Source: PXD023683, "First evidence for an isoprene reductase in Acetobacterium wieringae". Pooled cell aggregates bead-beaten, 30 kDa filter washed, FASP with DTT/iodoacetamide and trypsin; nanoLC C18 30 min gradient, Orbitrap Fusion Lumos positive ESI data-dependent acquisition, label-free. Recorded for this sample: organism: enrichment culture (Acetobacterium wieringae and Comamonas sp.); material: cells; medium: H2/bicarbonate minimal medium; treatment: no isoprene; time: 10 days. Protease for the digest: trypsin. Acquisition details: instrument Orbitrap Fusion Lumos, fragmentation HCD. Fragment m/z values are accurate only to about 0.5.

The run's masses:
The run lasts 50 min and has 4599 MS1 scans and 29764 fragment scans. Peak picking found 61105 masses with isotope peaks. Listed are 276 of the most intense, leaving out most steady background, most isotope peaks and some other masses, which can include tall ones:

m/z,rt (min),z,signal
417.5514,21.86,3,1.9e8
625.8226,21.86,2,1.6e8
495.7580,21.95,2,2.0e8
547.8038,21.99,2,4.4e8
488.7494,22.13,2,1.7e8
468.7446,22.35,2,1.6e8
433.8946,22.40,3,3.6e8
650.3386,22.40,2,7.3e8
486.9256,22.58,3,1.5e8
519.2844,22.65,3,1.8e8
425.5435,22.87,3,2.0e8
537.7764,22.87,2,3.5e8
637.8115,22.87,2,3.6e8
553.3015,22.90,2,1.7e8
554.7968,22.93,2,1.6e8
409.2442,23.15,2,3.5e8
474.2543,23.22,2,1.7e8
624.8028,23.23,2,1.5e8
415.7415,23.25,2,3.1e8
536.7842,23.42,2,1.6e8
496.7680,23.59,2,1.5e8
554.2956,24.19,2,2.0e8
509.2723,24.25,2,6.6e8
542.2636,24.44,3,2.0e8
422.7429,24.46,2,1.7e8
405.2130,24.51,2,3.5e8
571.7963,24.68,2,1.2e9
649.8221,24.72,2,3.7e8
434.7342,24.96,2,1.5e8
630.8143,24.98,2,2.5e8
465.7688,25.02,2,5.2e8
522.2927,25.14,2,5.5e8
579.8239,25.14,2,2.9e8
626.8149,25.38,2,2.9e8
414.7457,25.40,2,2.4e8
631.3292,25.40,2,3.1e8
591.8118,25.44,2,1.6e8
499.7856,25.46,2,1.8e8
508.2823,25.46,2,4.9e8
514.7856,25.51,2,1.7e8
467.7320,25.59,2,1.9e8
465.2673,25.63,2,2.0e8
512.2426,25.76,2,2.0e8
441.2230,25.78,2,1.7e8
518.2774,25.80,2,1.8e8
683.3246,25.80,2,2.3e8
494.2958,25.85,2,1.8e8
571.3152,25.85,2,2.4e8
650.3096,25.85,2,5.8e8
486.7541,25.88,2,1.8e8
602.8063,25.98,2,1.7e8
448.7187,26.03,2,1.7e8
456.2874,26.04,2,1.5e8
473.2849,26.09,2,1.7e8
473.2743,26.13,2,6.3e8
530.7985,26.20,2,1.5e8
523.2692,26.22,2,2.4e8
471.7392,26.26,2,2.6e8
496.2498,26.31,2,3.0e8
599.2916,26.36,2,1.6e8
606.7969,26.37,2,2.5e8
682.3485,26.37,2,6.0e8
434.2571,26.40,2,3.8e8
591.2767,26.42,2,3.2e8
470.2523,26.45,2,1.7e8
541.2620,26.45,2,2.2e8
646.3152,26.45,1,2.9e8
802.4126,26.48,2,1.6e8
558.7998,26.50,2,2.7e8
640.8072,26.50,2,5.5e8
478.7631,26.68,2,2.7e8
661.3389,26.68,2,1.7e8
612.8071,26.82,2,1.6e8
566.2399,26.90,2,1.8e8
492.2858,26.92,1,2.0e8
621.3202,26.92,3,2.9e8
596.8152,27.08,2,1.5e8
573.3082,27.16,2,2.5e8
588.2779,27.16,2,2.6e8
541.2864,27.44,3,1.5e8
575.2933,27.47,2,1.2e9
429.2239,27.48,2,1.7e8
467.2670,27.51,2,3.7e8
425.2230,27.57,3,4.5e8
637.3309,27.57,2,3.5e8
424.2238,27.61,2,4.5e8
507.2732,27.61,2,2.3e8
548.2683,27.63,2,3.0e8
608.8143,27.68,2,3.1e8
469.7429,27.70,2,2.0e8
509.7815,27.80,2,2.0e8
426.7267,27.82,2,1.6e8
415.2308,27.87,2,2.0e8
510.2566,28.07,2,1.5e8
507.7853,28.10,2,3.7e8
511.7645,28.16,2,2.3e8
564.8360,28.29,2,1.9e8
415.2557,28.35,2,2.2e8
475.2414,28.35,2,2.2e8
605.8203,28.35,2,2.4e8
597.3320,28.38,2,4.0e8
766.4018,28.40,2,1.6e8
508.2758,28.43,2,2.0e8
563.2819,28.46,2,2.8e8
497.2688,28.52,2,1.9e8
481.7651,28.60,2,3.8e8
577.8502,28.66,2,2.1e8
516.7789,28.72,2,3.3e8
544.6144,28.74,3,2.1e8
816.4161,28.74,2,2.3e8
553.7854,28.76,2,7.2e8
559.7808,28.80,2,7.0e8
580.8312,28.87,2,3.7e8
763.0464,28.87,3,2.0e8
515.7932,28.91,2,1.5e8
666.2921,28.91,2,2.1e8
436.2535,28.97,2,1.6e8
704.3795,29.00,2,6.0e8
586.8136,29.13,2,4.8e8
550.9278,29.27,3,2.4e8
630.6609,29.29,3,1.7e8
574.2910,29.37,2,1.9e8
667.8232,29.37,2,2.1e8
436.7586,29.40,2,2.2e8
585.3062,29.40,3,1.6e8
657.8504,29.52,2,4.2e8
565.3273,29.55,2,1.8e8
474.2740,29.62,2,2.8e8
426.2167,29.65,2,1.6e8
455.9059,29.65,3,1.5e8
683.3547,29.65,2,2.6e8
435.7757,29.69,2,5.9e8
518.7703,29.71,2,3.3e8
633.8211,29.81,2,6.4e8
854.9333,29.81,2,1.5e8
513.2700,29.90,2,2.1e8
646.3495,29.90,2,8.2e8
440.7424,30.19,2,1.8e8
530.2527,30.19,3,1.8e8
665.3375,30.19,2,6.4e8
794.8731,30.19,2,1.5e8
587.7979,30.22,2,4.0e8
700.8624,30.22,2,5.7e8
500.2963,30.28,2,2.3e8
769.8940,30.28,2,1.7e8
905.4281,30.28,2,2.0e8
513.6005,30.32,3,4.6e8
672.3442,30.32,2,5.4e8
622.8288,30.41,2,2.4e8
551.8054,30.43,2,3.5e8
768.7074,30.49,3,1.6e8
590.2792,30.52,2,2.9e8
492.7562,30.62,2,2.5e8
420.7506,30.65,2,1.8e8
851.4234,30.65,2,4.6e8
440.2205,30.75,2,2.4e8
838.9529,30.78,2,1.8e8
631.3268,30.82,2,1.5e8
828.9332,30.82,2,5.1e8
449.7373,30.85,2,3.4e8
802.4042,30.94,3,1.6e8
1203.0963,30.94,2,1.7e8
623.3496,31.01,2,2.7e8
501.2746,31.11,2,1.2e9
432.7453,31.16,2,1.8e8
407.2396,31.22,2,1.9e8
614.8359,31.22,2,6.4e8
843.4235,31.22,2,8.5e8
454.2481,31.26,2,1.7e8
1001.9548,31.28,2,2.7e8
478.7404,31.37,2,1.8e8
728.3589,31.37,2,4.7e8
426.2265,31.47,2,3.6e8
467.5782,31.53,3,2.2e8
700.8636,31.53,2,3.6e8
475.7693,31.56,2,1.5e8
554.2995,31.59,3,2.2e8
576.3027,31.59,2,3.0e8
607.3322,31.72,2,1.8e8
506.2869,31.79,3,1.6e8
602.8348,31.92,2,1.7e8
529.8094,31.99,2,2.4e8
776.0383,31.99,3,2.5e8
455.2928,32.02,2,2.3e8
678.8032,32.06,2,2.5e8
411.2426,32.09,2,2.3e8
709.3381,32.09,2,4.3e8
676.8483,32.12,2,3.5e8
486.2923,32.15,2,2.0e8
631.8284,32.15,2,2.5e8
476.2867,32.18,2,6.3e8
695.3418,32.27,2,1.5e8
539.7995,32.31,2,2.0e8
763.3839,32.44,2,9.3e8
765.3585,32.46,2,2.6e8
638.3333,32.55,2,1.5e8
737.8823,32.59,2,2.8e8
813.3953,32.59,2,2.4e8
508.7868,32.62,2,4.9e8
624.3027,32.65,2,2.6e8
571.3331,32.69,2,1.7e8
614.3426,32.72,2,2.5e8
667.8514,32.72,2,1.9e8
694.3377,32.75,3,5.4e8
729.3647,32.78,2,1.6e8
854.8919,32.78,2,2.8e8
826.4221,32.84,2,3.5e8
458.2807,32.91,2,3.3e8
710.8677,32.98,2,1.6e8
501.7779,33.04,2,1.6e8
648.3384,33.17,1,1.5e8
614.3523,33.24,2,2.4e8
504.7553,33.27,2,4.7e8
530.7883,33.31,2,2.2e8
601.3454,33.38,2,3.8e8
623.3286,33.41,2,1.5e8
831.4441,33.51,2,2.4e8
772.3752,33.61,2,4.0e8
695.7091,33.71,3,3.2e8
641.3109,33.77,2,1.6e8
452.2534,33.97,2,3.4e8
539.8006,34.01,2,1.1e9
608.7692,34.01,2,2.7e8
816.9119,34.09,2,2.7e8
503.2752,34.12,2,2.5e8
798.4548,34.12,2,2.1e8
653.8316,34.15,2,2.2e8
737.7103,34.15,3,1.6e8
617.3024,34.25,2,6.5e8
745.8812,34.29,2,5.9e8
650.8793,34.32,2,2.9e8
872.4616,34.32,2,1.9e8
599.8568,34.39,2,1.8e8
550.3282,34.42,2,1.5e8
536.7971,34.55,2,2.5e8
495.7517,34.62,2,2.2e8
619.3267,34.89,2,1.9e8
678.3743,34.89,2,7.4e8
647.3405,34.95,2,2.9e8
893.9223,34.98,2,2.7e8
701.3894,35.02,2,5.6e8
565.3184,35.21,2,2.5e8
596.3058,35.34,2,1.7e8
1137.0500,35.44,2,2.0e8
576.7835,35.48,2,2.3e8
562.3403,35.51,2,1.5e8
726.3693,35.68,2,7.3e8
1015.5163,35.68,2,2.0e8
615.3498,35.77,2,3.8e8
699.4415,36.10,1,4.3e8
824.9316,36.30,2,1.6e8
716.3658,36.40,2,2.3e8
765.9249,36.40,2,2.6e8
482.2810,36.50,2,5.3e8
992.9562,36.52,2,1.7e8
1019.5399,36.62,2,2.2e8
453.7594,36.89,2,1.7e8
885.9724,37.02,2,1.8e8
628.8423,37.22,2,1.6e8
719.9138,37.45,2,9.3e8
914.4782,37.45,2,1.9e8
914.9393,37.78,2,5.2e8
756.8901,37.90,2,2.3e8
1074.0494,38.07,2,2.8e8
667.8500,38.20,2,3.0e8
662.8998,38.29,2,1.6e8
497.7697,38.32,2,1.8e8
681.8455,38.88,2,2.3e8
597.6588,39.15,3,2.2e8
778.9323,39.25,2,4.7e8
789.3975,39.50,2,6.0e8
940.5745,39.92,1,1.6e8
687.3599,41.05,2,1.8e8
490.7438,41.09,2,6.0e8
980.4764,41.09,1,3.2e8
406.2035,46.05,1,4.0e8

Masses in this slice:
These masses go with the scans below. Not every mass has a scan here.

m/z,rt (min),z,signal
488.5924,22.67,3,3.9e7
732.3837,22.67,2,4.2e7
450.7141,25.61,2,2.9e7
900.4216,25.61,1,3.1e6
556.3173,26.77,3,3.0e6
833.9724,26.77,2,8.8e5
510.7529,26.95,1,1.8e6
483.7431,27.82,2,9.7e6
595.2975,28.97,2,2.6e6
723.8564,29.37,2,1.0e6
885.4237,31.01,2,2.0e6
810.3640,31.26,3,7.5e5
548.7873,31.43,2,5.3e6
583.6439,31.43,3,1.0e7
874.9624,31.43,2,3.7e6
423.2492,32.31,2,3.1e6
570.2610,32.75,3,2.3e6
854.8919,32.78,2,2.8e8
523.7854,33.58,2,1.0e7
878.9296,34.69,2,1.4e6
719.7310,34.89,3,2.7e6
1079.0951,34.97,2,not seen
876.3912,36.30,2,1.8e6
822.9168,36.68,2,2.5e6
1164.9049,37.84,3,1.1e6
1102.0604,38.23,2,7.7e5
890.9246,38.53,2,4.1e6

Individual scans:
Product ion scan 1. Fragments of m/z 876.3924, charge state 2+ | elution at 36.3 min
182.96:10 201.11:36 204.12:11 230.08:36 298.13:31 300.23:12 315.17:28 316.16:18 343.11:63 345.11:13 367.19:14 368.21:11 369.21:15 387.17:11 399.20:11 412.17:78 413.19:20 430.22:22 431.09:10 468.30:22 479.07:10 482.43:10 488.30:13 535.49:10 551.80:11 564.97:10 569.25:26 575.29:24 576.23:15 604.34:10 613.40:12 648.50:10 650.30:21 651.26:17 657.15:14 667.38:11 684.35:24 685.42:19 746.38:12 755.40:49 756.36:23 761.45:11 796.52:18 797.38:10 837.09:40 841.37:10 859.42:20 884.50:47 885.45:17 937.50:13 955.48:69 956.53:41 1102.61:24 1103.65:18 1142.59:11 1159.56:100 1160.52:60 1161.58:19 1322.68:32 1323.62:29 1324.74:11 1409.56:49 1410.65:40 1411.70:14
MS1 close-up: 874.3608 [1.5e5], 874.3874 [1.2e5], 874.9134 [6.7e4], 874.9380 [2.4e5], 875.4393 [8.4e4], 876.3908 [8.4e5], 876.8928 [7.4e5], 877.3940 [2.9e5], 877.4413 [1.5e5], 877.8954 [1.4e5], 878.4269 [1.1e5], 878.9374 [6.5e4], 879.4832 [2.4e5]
Ion assignments: 204.12 y2 +GK | 367.19 y3 +Y | 468.30 y4 +T | 569.25 y5 +T | 684.35 y6 +D | 755.40 y7 +A | 884.50 y8 +E | 955.48 y9 +A | 1102.61 y10 +F | 551.80 y10++ | 1159.56 y11 +G | 1322.68 y12 +Y | 1409.56 y13 +S | 230.08 b2 +(+43.01)-AD | 343.11 b3 +I | 430.22 b4 +S | 650.30 b6 +YG | 797.38 b7 +F | 667.38 y6-NH3 | 937.50 y9-H2O | 412.17 b4-H2O | 575.29 b5-H2O | 315.17 a3 | 413.19 b4-H2O M+1 | 756.36 y7 M+1 | 885.45 y8 M+1 | 956.53 y9 M+1 | 1103.65 y10 M+1 | 1160.52 y11 M+1 | 1323.62 y12 M+1 | 1410.65 y13 M+1
Assignment: (+43.01)-ADISYGFAEADTTYGK 0.85

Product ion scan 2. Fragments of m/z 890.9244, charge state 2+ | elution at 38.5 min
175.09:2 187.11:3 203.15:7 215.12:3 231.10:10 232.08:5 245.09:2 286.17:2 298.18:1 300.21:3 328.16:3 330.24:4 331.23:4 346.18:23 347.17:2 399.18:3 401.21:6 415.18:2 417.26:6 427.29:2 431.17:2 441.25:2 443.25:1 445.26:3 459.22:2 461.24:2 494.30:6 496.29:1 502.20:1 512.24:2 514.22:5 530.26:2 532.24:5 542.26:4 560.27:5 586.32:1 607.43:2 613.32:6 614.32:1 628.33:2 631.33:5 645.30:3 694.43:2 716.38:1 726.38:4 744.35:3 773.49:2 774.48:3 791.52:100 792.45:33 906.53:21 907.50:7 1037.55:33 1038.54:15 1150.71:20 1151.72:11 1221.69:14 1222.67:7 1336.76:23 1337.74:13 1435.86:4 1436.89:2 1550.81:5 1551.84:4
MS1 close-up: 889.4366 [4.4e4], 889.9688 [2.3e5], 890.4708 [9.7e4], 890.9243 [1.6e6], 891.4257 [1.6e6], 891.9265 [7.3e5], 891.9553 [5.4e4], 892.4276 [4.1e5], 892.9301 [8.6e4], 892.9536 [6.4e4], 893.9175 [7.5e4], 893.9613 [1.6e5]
Ion assignments: 331.23 y3 +VGR | 494.30 y4 +Y | 607.43 y5 +L | 694.43 y6 +S | 791.52 y7 +P | 906.53 y8 +D | 1037.55 y9 +M | 1150.71 y10 +L | 1221.69 y11 +A | 1336.76 y12 +D | 1435.86 y13 +V | 1550.81 y14 +D | 231.10 b2 +TE | 346.18 b3 +D | 445.26 b4 +V | 560.27 b5 +D | 631.33 b6 +A | 744.35 b7 +L | 215.12 y2-NH3 | 774.48 y7-NH3 | 328.16 b3-H2O | 542.26 b5-H2O | 613.32 b6-H2O | 726.38 b7-H2O | 203.15 a2 | 417.26 a4 | 532.24 a5 | 614.32 b6-H2O M+1 | 792.45 y7 M+1 | 907.50 y8 M+1 | 1038.54 y9 M+1 | 1151.72 y10 M+1 | 1222.67 y11 M+1 | 1337.74 y12 M+1 | 1436.89 y13 M+1 | 1551.84 y14 M+1
Assignment: TEDVDALMDPSLYVGR 0.99

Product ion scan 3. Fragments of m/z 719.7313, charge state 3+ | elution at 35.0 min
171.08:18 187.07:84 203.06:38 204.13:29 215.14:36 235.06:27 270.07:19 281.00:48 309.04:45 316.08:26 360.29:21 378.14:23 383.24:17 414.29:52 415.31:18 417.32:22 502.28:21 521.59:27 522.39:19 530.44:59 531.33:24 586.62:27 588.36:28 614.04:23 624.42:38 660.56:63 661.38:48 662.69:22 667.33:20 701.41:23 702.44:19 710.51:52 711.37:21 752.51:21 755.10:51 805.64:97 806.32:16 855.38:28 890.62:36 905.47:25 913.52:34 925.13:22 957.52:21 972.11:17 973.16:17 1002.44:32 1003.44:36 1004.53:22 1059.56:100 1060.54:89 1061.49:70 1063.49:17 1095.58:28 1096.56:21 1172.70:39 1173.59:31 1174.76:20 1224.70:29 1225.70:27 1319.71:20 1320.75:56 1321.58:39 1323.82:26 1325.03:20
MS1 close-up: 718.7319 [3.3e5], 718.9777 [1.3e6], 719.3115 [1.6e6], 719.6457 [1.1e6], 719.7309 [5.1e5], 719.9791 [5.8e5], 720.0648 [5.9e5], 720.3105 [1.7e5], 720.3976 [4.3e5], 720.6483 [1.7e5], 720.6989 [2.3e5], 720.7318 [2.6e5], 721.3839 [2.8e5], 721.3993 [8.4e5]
Ion assignments: 414.29 y4 | 624.42 y6 +PI | 752.51 y7 +K | 1095.58 y10 +DEV | 1224.70 y11 +E | 1323.82 y12 +V | 662.69 y12++ | 755.10 y14++ +GQ | 805.64 y15++ +T | 855.38 y16++ +V | 890.62 y17++ +A | 972.11 y18++ +Y | 215.14 b2 +TL | 378.14 b3 +Y | 187.07 a2 | 905.47 a9 | 360.29 b3-H2O or y10-H2O+++ | 415.31 y4 M+1 | 1096.56 y10 M+1 | 1225.70 y11 M+1
Assignment: TLYAVTGQVEDEVKPIPLGK 0.99

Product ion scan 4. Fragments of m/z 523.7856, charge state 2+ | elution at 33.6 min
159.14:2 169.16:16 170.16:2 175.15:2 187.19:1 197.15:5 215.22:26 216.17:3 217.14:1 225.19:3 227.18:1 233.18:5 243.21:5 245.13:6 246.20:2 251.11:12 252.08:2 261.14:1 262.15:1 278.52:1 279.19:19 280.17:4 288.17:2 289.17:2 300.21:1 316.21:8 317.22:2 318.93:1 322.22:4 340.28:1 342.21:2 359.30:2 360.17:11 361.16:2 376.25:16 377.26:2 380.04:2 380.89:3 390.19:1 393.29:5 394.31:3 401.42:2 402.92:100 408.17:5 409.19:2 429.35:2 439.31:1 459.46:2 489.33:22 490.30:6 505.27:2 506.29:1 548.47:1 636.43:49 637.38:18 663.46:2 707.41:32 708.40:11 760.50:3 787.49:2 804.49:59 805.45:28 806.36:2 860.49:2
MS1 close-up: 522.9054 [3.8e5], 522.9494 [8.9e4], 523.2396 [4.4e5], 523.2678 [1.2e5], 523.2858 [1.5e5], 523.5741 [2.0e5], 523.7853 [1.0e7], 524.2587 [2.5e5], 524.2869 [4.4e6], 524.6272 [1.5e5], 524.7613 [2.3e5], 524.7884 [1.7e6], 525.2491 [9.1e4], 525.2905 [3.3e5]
Ion assignments: 175.15 y1 +R | 376.25 y3 +SN | 489.33 y4 +I | 245.13 y4++ | 636.43 y5 +F | 707.41 y6 +A | 804.49 y7 +P | 402.92 y7++ | 243.21 b2 +EL | 359.30 y3-NH3 | 225.19 b2-H2O | 322.22 b3-H2O | 393.29 b4-H2O | 215.22 a2 | 377.26 y3 M+1 | 490.30 y4 M+1 | 637.38 y5 M+1 | 708.40 y6 M+1 | 805.45 y7 M+1
Assignment: ELPAFISNR 0.99

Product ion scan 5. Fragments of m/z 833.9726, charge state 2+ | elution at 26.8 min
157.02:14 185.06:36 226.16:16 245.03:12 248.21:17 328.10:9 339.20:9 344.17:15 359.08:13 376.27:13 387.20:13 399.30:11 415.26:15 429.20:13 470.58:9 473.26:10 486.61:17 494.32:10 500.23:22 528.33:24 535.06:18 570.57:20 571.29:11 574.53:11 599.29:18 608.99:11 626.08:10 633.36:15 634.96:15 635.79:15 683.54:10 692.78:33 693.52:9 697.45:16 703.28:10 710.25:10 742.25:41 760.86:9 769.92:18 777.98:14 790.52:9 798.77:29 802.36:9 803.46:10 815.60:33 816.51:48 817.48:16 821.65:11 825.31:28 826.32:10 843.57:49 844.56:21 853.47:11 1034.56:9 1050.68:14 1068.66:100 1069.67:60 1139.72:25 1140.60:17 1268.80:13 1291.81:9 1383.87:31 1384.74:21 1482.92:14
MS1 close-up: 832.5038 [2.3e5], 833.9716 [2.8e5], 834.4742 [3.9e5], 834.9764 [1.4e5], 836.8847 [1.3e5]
Ion assignments: 248.21 y2 +TK | 376.27 y4 +GA | 633.36 y6 +KE | 843.57 y8 +PL | 486.61 y9++ +K | 1068.66 y10 +P | 535.06 y10++ | 1139.72 y11 +A | 570.57 y11++ | 1268.80 y12 +E | 634.96 y12++ | 1383.87 y13 +D | 692.78 y13++ | 1482.92 y14 +V | 742.25 y14++ | 798.77 y15++ +L | 185.06 b2 +AL | 399.30 b4 +VD | 528.33 b5 +E | 599.29 b6 +A | 1034.56 b10 | 1291.81 b12 +KE | 1050.68 y10-H2O | 500.23 a5 | 571.29 a6 | 844.56 y8 M+1 | 1069.67 y10 M+1 | 1140.60 y11 M+1 | 1384.74 y13 M+1
Assignment: ALVDEAPKPLKEGATK 0.99

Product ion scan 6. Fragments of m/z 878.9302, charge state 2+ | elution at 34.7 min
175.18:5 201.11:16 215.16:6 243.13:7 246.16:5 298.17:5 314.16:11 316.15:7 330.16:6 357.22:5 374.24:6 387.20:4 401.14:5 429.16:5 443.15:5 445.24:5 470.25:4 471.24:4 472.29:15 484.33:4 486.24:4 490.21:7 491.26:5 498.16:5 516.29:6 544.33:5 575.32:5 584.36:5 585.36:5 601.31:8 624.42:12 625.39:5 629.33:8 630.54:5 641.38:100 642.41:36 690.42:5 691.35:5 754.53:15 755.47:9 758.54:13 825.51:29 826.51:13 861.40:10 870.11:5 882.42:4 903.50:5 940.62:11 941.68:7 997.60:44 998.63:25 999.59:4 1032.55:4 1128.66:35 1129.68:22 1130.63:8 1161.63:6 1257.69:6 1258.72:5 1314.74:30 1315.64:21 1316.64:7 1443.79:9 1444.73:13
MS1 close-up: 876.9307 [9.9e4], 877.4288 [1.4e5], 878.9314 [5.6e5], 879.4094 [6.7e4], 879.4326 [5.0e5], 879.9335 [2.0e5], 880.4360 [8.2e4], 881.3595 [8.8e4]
Ion assignments: 175.18 y1 +R | 246.16 y2 +A | 374.24 y3 +Q | 544.33 y5 +GL | 641.38 y6 +P | 754.53 y7 +L | 825.51 y8 +A | 940.62 y9 +D | 997.60 y10 +G | 1128.66 y11 +M | 1257.69 y12 +E | 1314.74 y13 +G | 1443.79 y14 +E | 201.11 b2 +AE | 314.16 b3 +I | 443.15 b4 +E | 629.33 b6 +GE | 357.22 y3-NH3 | 470.25 y4-NH3 | 624.42 y6-NH3 | 472.29 a5 | 601.31 a6 | 870.11 precursor-H2O++ | 625.39 y6-NH3 M+1 | 642.41 y6 M+1 | 755.47 y7 M+1 | 826.51 y8 M+1 | 941.68 y9 M+1 | 998.63 y10 M+1 | 1129.68 y11 M+1 | 1258.72 y12 M+1 | 1315.64 y13 M+1
Assignment: AEIEGEMGDALPGLQAR 0.99

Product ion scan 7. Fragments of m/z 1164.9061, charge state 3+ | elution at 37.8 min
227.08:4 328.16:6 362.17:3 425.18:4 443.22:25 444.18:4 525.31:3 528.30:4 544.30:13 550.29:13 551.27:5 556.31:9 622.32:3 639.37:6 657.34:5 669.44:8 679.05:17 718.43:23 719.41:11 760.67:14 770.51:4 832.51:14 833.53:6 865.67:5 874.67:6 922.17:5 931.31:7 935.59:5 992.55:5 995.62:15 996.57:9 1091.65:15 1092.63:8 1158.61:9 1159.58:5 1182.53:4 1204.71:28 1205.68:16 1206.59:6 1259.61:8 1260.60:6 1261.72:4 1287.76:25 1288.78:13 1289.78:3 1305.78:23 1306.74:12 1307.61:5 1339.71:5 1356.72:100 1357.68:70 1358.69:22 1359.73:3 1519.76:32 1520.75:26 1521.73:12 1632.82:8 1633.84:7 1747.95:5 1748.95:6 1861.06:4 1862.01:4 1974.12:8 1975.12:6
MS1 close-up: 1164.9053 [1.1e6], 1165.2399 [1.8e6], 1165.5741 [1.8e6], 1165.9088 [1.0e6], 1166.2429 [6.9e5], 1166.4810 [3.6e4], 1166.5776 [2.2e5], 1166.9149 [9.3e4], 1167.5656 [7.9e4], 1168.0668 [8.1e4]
Ion assignments: 550.29 y4 | 718.43 y6 +PA | 832.51 y7 +N | 995.62 y8 +Y | 1158.61 y9 +Y | 1259.61 y10 +T | 1356.72 y11 +P | 679.05 y11++ | 1519.76 y12 +Y | 760.67 y12++ | 556.31 b5 | 669.44 b6 +L | 935.59 b8 +EH | 992.55 b9 +G | 1091.65 b10 +V | 1204.71 b11 +I | 1305.78 b12 +T | 1747.95 b16 | 874.67 b16++ | 1974.12 b18 +LL | 1287.76 b12-H2O | 865.67 b16-H2O++ | 770.51 a7 | 551.27 y4 M+1 | 719.41 y6 M+1 | 833.53 y7 M+1 | 996.57 y8 M+1 | 1092.63 b10 M+1 | 1159.58 y9 M+1 | 1205.68 b11 M+1 | 1260.60 y10 M+1 | 1306.74 b12 M+1 | 1357.68 y11 M+1 | 1748.95 b16 M+1 | 1975.12 b18 M+1
Assignment: VEQQALEHGVITPETDLLYPTYYNPAPYDR 0.99

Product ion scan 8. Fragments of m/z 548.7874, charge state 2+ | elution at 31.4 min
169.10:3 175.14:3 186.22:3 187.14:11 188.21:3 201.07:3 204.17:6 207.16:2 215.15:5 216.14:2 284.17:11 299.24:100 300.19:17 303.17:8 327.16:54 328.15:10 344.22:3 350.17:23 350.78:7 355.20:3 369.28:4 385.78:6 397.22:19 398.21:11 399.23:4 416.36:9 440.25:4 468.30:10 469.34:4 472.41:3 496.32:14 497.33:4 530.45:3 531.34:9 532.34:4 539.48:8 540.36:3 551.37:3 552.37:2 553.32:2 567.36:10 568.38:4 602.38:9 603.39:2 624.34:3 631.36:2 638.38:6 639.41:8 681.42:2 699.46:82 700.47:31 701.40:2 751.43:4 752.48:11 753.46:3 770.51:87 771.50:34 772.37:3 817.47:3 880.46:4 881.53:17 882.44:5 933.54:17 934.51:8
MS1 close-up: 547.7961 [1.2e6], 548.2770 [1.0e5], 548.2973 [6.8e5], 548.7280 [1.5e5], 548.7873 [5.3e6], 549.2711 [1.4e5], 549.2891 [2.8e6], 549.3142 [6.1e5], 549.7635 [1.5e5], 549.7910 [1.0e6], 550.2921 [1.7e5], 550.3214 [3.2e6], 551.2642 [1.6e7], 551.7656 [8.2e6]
Ion assignments: 204.17 y2 +GK | 303.17 y3 +V | 416.36 y4 +L | 531.34 y5 +D | 602.38 y6 +A | 699.46 y7 +P | 350.17 y7++ | 770.51 y8 +A | 385.78 y8++ | 933.54 y9 +Y | 327.16 b2 +YY | 398.21 b3 +A | 186.22 y2-H2O | 187.14 y2-NH3 | 752.48 y8-H2O | 299.24 a2 | 532.34 y5 M+1 | 603.39 y6 M+1 | 700.47 y7 M+1 | 771.50 y8 M+1 | 934.51 y9 M+1
Assignment: YYAPADLVGK 0.99

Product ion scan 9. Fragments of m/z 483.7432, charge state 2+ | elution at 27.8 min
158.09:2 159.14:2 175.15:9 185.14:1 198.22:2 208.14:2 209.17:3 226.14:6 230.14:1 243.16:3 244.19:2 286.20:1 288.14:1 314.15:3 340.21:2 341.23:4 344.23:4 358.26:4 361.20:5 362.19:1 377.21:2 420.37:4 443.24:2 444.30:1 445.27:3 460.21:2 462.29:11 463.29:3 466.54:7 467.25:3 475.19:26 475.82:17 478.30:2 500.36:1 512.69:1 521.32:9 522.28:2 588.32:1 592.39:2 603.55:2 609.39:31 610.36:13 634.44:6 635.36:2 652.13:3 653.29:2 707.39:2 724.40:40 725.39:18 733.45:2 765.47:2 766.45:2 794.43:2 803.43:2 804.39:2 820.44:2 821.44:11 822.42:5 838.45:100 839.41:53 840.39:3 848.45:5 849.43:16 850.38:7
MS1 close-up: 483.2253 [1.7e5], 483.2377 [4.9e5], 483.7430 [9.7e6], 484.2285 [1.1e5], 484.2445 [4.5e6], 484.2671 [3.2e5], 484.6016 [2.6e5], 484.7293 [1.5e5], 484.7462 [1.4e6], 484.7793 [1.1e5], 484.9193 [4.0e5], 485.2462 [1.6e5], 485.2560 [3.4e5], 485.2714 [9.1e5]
Ion assignments: 175.15 y1 +R | 361.20 y2 +W | 462.29 y3 +T | 609.39 y4 +F | 724.40 y5 +D | 838.45 y6 +N | 243.16 b2 +KN | 358.26 b3 +D | 344.23 y2-NH3 | 445.27 y3-NH3 | 707.39 y5-NH3 | 820.44 y6-H2O | 821.44 y6-NH3 | 226.14 b2-NH3 | 341.23 b3-NH3 | 159.14 Imm-W | 362.19 y2 M+1 | 463.29 y3 M+1 | 610.36 y4 M+1 | 725.39 y5 M+1 | 822.42 y6-NH3 M+1 | 839.41 y6 M+1
Assignment: KNDFTWR 0.99

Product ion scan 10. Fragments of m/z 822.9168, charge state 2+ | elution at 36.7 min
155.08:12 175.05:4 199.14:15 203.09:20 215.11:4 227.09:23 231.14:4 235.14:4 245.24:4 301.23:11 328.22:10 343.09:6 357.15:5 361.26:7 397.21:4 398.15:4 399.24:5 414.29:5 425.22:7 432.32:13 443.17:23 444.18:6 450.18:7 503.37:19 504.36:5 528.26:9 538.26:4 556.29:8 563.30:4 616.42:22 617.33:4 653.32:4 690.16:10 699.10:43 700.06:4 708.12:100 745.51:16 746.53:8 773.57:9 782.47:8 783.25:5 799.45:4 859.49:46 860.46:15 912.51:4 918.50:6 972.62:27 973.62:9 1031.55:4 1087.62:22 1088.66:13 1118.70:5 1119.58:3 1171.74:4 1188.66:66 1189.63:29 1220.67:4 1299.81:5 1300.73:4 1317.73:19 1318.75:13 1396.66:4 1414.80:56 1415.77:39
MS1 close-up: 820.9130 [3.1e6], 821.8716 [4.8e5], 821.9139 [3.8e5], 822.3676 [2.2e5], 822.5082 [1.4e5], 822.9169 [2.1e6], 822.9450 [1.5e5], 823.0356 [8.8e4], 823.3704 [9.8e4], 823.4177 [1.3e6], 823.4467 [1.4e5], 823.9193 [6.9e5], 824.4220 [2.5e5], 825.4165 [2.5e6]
Ion assignments: 175.05 y1 +R | 361.26 y3 +SV | 432.32 y4 +A | 503.37 y5 +A | 616.42 y6 +L | 745.51 y7 +E | 859.49 y8 +N | 972.62 y9 +L | 1087.62 y10 +D | 1188.66 y11 +T | 1317.73 y12 +E | 1414.80 y13 +P | 708.12 y13++ | 773.57 y14++ +M | 231.14 b2 +VM | 328.22 b3 +P | 414.29 y4-H2O | 1171.74 y11-NH3 | 1299.81 y12-H2O | 699.10 y13-H2O++ | 203.09 a2 | 504.36 y5 M+1 | 617.33 y6 M+1 | 746.53 y7 M+1 | 860.46 y8 M+1 | 973.62 y9 M+1 | 1088.66 y10 M+1 | 1189.63 y11 M+1 | 1318.75 y12 M+1 | 1415.77 y13 M+1
Assignment: VMPETDLNELAASVR 0.99

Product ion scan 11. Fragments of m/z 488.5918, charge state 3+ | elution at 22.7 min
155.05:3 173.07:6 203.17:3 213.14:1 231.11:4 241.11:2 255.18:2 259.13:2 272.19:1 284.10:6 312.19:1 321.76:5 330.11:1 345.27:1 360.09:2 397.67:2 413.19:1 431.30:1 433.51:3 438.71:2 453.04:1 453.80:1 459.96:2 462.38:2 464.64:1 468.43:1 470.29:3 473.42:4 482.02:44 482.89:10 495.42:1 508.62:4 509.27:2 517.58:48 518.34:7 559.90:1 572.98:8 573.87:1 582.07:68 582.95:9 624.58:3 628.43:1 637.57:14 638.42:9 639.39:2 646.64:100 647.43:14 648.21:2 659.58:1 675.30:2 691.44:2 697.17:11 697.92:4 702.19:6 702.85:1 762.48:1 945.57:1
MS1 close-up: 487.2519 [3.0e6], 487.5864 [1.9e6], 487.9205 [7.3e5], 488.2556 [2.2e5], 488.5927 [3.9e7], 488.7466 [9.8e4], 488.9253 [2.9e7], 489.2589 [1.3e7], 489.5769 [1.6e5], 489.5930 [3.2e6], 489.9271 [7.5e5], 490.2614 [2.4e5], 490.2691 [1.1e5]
Ion assignments: 470.29 y4 | 433.51 y8++ | 482.02 y9++ +P | 321.76 y9+++ | 517.58 y10++ +A | 582.07 y11++ +E | 646.64 y12++ +E | 697.17 y13++ +T | 173.07 b2 +AT | 572.98 y11-H2O++ | 637.57 y12-H2O++ | 155.05 b2-H2O | 284.10 b3-H2O
Assignment: ATEEAPARPAPTPR 0.99

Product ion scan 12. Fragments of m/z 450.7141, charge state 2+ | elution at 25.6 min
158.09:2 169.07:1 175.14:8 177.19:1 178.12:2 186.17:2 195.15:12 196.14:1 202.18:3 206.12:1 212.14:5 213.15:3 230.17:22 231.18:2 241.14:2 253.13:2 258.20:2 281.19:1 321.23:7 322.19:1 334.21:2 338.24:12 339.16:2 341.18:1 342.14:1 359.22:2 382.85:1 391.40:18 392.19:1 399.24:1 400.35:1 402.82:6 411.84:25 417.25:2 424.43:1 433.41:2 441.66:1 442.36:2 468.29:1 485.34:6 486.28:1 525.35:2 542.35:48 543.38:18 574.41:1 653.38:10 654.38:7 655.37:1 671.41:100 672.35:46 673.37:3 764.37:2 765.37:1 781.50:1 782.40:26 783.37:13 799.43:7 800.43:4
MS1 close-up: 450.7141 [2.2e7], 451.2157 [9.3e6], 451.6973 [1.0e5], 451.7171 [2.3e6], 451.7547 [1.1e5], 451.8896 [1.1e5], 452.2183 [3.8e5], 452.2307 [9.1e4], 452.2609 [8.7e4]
Ion assignments: 175.14 y1 +R | 338.24 y2 +Y | 485.34 y3 +F | 542.35 y4 +G | 671.41 y5 +E | 799.43 y6 +Q | 230.17 b2 +TQ | 359.22 b3 +E | 321.23 y2-NH3 | 653.38 y5-H2O | 782.40 y6-NH3 | 391.40 y6-H2O++ | 212.14 b2-H2O | 202.18 a2 | 486.28 y3 M+1 | 543.38 y4 M+1 | 672.35 y5 M+1 | 783.37 y6-NH3 M+1 | 800.43 y6 M+1
Assignment: TQEGFYR 0.99

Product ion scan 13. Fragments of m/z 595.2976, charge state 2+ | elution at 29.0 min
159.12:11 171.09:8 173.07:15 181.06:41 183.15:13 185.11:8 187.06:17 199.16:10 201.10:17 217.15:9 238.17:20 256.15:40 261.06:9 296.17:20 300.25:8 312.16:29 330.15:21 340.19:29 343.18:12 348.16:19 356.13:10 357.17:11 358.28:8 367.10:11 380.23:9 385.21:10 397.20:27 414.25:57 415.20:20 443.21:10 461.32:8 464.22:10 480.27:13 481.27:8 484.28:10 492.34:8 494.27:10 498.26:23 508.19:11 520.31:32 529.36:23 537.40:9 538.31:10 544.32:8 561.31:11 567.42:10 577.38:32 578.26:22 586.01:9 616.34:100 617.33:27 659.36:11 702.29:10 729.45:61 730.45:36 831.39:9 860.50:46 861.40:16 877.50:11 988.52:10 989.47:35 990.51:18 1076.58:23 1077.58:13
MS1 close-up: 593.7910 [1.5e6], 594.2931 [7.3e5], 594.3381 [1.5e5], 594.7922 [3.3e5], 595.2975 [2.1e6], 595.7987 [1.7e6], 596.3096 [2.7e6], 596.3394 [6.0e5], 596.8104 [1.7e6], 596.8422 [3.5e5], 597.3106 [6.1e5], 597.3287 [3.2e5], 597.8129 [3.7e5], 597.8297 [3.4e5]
Ion assignments: 343.18 y3 +PAR | 414.25 y4 +A | 529.36 y5 +D | 616.34 y6 +S | 729.45 y7 +L | 860.50 y8 +M | 989.47 y9 +E | 1076.58 y10 +S | 201.10 b2 +LS | 330.15 b3 +E | 461.32 b4 +M | 397.20 y4-NH3 | 256.15 y5-H2O++ | 183.15 b2-H2O | 312.16 b3-H2O | 443.21 b4-H2O | 173.07 a2 | 415.20 y4 M+1 | 617.33 y6 M+1 | 730.45 y7 M+1 | 861.40 y8 M+1 | 990.51 y9 M+1 | 1077.58 y10 M+1
Assignment: LSEMLSDAPAR 0.99

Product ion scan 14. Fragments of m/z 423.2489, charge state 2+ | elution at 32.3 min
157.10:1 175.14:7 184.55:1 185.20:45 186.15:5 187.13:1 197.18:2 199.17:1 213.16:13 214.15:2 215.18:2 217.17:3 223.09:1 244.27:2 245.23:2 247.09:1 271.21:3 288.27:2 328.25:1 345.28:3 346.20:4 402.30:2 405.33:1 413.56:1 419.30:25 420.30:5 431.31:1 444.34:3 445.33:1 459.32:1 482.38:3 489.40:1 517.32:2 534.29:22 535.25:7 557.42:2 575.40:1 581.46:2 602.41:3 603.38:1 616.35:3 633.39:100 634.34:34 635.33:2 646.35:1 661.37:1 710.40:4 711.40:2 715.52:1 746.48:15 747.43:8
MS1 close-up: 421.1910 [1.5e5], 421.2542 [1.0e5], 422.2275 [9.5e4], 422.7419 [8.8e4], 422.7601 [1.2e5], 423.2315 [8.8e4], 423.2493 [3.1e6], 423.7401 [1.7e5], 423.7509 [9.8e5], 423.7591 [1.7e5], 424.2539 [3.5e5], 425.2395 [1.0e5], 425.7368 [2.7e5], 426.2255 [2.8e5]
Ion assignments: 175.14 y1 +R | 419.30 y3 +MI | 534.29 y4 +D | 633.39 y5 +V | 746.48 y6 +I | 213.16 b2 +VI | 271.21 y2-NH3 | 402.30 y3-NH3 | 616.35 y5-NH3 | 185.20 a2 | 420.30 y3 M+1 | 535.25 y4 M+1 | 634.34 y5 M+1 | 747.43 y6 M+1
Assignment: VIVDMIR 0.99

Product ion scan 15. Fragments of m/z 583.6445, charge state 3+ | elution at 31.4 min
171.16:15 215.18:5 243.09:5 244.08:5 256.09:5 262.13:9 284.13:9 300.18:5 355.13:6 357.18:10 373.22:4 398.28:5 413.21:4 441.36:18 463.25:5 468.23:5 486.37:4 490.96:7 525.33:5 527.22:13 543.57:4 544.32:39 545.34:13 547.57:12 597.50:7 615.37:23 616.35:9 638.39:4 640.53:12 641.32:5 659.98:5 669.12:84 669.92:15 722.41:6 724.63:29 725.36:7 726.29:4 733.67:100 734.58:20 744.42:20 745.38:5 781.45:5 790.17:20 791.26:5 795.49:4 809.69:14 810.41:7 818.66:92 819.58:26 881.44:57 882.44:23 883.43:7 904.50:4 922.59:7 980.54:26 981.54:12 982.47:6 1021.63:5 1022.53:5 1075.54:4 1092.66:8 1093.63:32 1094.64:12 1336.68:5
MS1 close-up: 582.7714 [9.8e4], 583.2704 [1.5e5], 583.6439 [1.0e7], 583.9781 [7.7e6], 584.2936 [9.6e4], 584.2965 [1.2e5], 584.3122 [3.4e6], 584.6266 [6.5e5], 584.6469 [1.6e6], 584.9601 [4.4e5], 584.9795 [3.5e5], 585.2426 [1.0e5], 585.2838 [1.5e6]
Ion assignments: 262.13 y2 +DK | 544.32 y5 +PGQ | 615.37 y6 +A | 744.42 y7 +E | 881.44 y8 +H | 441.36 y8++ | 980.54 y9 +V | 490.96 y9++ | 1093.63 y10 +L | 547.57 y10++ | 640.53 y12++ +SV | 1336.68 y13 +G | 669.12 y13++ | 733.67 y14++ +E | 790.17 y15++ +I | 818.66 y16++ +G | 171.16 b2 +IG | 284.13 b3 +I | 413.21 b4 +E | 659.98 y13-H2O++ | 724.63 y14-H2O++ | 809.69 y16-H2O++ | 638.39 b7-H2O | 527.22 y15+++ or y5-NH3 | 545.34 y5 M+1 | 616.35 y6 M+1 | 745.38 y7 M+1 | 882.44 y8 M+1 | 981.54 y9 M+1 | 1094.64 y10 M+1
Assignment: IGIEGSVLVHEAPGQDK 0.99

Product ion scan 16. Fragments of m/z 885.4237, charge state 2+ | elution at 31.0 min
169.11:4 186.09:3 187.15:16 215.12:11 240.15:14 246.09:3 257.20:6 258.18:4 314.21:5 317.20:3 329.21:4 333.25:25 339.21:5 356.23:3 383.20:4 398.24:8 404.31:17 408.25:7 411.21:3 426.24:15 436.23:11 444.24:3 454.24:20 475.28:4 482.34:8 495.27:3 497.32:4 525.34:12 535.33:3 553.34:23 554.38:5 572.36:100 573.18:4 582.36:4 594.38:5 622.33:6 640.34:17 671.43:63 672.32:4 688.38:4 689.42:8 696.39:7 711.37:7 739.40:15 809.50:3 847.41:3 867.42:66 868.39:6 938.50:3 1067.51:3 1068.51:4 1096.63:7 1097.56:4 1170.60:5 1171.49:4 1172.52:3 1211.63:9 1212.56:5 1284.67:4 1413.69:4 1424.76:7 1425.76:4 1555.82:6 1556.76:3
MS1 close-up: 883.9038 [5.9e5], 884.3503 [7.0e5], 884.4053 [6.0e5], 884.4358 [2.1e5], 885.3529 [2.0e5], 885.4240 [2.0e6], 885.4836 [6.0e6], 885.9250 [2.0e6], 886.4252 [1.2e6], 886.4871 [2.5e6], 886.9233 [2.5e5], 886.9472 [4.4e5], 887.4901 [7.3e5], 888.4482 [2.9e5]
Ion assignments: 495.27 y4 | 582.36 y5 +S | 696.39 y6 +N | 809.50 y7 +I | 938.50 y8 +E | 1096.63 y10 +GT | 1211.63 y11 +D | 1424.76 y14 +GGV | 1555.82 y15 +M | 215.12 b2 +TI | 329.21 b3-NH3 | 1170.60 b12-H2O | 187.15 a2 | 1097.56 y10 M+1 | 1212.56 y11 M+1 | 1425.76 y14 M+1 | 1556.76 y15 M+1
Assignment: TIMGGVDGTEINSAYNK 0.90

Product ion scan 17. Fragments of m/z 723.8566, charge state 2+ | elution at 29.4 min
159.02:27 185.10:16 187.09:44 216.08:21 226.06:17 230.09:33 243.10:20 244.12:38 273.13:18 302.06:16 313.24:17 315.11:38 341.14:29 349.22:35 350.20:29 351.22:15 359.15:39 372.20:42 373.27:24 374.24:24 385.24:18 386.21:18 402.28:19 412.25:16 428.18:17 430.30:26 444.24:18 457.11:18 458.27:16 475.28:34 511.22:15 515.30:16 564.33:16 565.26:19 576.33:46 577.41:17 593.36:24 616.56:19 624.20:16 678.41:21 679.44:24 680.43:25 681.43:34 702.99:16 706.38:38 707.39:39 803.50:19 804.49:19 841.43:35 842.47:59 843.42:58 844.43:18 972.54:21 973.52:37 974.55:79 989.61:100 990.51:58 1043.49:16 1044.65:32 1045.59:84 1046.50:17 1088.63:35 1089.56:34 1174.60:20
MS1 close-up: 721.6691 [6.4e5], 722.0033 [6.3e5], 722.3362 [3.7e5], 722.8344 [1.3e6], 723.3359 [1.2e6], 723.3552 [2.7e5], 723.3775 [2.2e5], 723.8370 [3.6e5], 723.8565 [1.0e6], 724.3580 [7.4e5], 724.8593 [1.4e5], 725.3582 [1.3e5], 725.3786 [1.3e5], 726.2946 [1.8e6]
Ion assignments: 374.24 y3 +NLK | 475.28 y4 +T | 576.33 y5 +T | 803.50 y7 +NI | 402.28 y7++ | 989.61 y9 +GE | 1088.63 y10 +V | 230.09 b3 +GDG | 359.15 b4 +E | 515.30 b6 +VG | 243.10 y2-NH3 | 341.14 b4-H2O | 430.30 a5 | 972.54 b10 or y9-NH3 | 577.41 y5 M+1 | 990.51 y9 M+1
Assignment: GDGEVGENITTNLK 0.99

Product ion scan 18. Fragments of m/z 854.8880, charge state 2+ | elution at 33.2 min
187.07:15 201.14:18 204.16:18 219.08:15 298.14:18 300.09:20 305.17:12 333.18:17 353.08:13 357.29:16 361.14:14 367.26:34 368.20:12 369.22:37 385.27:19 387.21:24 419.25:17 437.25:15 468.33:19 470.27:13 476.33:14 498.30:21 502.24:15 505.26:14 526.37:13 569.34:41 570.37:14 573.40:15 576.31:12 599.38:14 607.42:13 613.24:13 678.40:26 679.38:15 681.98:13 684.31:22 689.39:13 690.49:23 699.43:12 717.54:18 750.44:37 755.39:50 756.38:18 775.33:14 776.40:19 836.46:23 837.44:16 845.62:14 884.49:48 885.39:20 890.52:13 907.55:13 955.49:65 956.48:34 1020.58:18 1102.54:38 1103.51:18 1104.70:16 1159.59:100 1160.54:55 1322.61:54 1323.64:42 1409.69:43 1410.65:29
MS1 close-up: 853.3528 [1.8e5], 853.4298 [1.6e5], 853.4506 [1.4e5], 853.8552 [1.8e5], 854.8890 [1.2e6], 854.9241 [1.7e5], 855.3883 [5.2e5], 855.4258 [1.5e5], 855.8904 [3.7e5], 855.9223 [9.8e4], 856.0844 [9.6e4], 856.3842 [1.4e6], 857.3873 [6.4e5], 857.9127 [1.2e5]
Compared with scan 1, the neutral mass is about 43.01 Da lighter. The peaks in common include scan 1's y6, y7, y8, y9, y10, y11, y12 and y13. Moved by the same mass: scan 1's b2 to 187.07, b3 to 300.09, b4 to 387.21, b6 to 607.42.
Ion assignments: 204.16 y2 +GK | 367.26 y3 +Y | 468.33 y4 +T | 569.34 y5 +T | 684.31 y6 +D | 755.39 y7 +A | 884.49 y8 +E | 955.49 y9 +A | 1102.54 y10 +F | 1159.59 y11 +G | 1322.61 y12 +Y | 1409.69 y13 +S | 187.07 b2 +AD | 300.09 b3 +I | 387.21 b4 +S | 607.42 b6 +YG | 369.22 b4-H2O | 368.20 y3 M+1 | 570.37 y5 M+1 | 756.38 y7 M+1 | 885.39 y8 M+1 | 956.48 y9 M+1 | 1103.51 y10 M+1 | 1160.54 y11 M+1 | 1323.64 y12 M+1 | 1410.65 y13 M+1
Assignment: ADISYGFAEADTTYGK 0.99

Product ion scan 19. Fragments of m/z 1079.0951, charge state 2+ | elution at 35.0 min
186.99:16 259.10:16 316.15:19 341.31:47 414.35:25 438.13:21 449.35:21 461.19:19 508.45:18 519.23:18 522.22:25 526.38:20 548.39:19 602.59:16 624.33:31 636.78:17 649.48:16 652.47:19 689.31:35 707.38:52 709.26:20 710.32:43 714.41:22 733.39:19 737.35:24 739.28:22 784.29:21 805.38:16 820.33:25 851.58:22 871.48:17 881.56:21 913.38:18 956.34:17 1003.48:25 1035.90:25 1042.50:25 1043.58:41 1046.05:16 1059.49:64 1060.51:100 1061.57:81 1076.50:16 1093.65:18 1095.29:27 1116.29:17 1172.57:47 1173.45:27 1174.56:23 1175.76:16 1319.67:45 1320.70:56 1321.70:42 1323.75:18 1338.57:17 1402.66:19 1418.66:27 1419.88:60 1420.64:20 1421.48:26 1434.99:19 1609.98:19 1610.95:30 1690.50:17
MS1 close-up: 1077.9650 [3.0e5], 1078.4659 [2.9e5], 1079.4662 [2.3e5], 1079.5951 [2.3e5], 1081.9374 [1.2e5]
Same neutral mass as scan 3, at another charge and at about the same time. Recurring here: scan 3's y4, y6, y12 and y15++.
Ion assignments: 414.35 y4 | 624.33 y6 +PI | 851.58 y8 +VK | 1323.75 y12 | 1609.98 y15 +TGQ | 805.38 y15++ | 449.35 b4 | 649.48 b6 +VT | 186.99 a2 or y2-NH3 | 548.39 b5 or y10++
Assignment: TLYAVTGQVEDEVKPIPLGK 0.90

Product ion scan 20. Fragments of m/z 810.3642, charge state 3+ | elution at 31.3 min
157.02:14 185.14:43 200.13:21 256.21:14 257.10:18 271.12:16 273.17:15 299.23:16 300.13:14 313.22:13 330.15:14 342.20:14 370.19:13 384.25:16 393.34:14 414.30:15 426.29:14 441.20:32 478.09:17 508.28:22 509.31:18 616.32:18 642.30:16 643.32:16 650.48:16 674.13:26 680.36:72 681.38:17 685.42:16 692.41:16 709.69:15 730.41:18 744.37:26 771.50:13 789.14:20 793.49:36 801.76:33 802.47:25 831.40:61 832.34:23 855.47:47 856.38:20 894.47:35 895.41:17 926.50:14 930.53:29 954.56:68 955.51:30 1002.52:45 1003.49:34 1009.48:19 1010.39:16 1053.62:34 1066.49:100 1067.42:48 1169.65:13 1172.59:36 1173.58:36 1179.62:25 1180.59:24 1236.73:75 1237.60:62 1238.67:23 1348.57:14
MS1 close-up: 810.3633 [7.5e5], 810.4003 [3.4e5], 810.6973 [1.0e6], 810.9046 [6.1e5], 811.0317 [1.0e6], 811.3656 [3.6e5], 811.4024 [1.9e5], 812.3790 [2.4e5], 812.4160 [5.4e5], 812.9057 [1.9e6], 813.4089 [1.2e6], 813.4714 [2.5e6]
Ion assignments: 441.20 y3 +MYK | 643.32 y5 +SD | 744.37 y6 +T | 831.40 y7 +S | 930.53 y8 +V | 692.41 b6 | 855.47 b7 +Y | 954.56 b8 +V | 478.09 b8++ | 1053.62 b9 +V | 642.30 b11++ +DD | 414.30 a4 | 926.50 a8 | 832.34 y7 M+1 | 856.38 b7 M+1 | 955.51 b8 M+1
Assignment: TSRPYSYVVDDSEVSTSDMYK 0.99

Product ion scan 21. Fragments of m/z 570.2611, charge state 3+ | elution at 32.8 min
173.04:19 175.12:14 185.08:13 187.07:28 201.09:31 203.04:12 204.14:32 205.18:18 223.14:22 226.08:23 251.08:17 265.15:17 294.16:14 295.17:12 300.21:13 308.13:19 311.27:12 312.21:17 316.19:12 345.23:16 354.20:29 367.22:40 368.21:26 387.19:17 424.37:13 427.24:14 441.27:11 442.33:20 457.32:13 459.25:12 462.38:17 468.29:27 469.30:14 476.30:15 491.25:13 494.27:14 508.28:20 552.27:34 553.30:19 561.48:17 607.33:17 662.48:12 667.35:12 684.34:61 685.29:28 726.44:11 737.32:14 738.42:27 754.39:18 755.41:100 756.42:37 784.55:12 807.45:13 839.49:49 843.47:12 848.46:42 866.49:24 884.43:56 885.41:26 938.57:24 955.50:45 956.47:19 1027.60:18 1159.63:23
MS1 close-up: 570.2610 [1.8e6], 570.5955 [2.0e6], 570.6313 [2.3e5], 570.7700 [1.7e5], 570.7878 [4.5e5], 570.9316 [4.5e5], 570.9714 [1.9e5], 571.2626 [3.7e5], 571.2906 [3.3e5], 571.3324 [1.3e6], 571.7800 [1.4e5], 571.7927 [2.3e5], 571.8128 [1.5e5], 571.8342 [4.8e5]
Same neutral mass as scan 18, in a different charge state and at about the same time. The peaks in common include that scan's y2, y3, y4, y6, y7, y8, y9 and y11.
Ion assignments: 204.14 y2 +GK | 367.22 y3 +Y | 468.29 y4 +T | 684.34 y6 +DT | 755.41 y7 +A | 884.43 y8 +E | 955.50 y9 +A | 1159.63 y11 +GF | 187.07 b2 +AD | 300.21 b3 +I | 387.19 b4 +S | 607.33 b6 +YG | 754.39 b7 +F | 667.35 y6-NH3 | 807.45 b8-H2O | 685.29 y6 M+1 | 756.42 y7 M+1 | 885.41 y8 M+1 | 956.47 y9 M+1
Assignment: ADISYGFAEADTTYGK 0.99

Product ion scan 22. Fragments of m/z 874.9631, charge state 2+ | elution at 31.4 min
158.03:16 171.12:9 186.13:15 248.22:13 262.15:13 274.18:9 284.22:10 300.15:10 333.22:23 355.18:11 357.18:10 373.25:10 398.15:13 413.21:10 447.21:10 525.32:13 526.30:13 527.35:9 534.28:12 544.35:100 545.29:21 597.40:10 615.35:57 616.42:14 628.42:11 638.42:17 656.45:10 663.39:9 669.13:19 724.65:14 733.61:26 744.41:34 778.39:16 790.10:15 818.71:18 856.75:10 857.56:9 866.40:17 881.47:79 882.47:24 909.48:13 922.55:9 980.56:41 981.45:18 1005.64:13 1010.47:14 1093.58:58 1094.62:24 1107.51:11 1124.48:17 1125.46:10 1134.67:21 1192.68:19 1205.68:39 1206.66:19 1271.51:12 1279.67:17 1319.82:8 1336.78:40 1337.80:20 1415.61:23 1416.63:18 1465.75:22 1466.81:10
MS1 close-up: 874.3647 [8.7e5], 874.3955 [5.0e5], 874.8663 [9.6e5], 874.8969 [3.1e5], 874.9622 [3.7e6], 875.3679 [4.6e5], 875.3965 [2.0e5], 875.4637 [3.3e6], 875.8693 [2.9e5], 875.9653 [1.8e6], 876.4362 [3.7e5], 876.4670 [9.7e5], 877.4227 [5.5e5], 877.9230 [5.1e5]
Same neutral mass as scan 15, at another charge and at about the same time. Recurring here: that scan's y8, y9, y10, y13, y13++, y14++, y15++ and y16++.
Ion assignments: 262.15 y2 +DK | 447.21 y4 +GQ | 544.35 y5 +P | 615.35 y6 +A | 744.41 y7 +E | 881.47 y8 +H | 980.56 y9 +V | 1093.58 y10 +L | 1192.68 y11 +V | 1279.67 y12 +S | 1336.78 y13 +G | 669.13 y13++ | 1465.75 y14 +E | 733.61 y14++ | 790.10 y15++ +I | 818.71 y16++ +G | 171.12 b2 +IG | 284.22 b3 +I | 413.21 b4 +E | 656.45 b7 +GSV | 1005.64 b10 +LVH | 1134.67 b11 +E | 1205.68 b12 +A | 373.25 y3-NH3 | 526.30 y5-H2O | 638.42 b7-H2O | 628.42 a7 | 545.29 y5 M+1 | 616.42 y6 M+1 | 882.47 y8 M+1 | 981.45 y9 M+1 | 1094.62 y10 M+1 | 1206.66 b12 M+1 | 1337.80 y13 M+1 | 1466.81 y14 M+1
Assignment: IGIEGSVLVHEAPGQDK 0.99

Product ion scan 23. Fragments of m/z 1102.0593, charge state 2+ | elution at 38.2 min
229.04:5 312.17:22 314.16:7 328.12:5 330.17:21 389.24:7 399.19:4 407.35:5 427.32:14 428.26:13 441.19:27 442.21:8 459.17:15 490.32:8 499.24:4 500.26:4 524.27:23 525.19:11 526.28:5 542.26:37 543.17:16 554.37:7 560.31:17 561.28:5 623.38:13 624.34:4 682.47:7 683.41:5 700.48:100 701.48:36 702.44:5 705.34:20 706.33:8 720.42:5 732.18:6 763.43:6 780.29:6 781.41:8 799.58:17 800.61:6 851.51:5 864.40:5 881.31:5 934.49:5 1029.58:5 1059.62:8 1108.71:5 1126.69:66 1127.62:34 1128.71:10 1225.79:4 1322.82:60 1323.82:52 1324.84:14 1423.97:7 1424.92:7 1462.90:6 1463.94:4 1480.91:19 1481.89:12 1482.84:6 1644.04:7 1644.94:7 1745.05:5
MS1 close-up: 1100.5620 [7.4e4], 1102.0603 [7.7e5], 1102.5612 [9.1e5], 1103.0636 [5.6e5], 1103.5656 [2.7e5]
Ion assignments: 389.24 y3 +IEK | 490.32 y4 +T | 700.48 y6 +PL | 799.58 y7 +V | 1029.58 y9 +TE | 1126.69 y10 +P | 1225.79 y11 +V | 1322.82 y12 +P | 1423.97 y13 +T | 1480.91 y14 +G | 1644.04 y15 +Y | 1745.05 y16 +T | 229.04 b2 +(+43.01)-AN | 330.17 b3 +T | 459.17 b4 +E | 560.31 b5 +T | 780.29 b7 +YG | 881.31 b8 +T | 682.47 y6-H2O | 1108.71 y10-H2O | 1462.90 y14-H2O | 312.17 b3-H2O | 441.19 b4-H2O | 542.26 b5-H2O | 705.34 b6-H2O | 763.43 b7-NH3 | 864.40 b8-NH3 | 1059.62 b10-H2O | 561.28 b5 M+1 | 701.48 y6 M+1 | 800.61 y7 M+1 | 1127.62 y10 M+1 | 1323.82 y12 M+1 | 1424.92 y13 M+1 | 1481.89 y14 M+1 | 1644.94 y15 M+1
Assignment: (+43.01)-ANTETYGTPVPTEVPLTIEK 0.75

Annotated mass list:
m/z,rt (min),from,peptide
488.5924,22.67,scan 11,ATEEAPARPAPTPR
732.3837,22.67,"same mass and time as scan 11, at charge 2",ATEEAPARPAPTPR
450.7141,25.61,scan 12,TQEGFYR
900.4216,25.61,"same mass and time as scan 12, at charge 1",TQEGFYR
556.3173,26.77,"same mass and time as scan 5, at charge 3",ALVDEAPKPLKEGATK
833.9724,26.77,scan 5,ALVDEAPKPLKEGATK
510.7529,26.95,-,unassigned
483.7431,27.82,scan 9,KNDFTWR
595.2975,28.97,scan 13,LSEMLSDAPAR
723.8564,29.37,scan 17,GDGEVGENITTNLK
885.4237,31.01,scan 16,TIMGGVDGTEINSAYNK
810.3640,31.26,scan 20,TSRPYSYVVDDSEVSTSDMYK
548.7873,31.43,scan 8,YYAPADLVGK
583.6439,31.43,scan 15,IGIEGSVLVHEAPGQDK
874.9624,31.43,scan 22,IGIEGSVLVHEAPGQDK
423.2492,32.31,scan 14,VIVDMIR
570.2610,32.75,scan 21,ADISYGFAEADTTYGK
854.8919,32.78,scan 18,ADISYGFAEADTTYGK
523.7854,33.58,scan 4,ELPAFISNR
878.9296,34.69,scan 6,AEIEGEMGDALPGLQAR
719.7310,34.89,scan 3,TLYAVTGQVEDEVKPIPLGK
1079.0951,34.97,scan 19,TLYAVTGQVEDEVKPIPLGK
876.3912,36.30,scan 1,(+43.01)-ADISYGFAEADTTYGK
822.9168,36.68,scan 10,VMPETDLNELAASVR
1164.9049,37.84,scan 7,VEQQALEHGVITPETDLLYPTYYNPAPYDR
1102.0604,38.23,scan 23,(+43.01)-ANTETYGTPVPTEVPLTIEK (uncertain)
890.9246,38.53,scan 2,TEDVDALMDPSLYVGR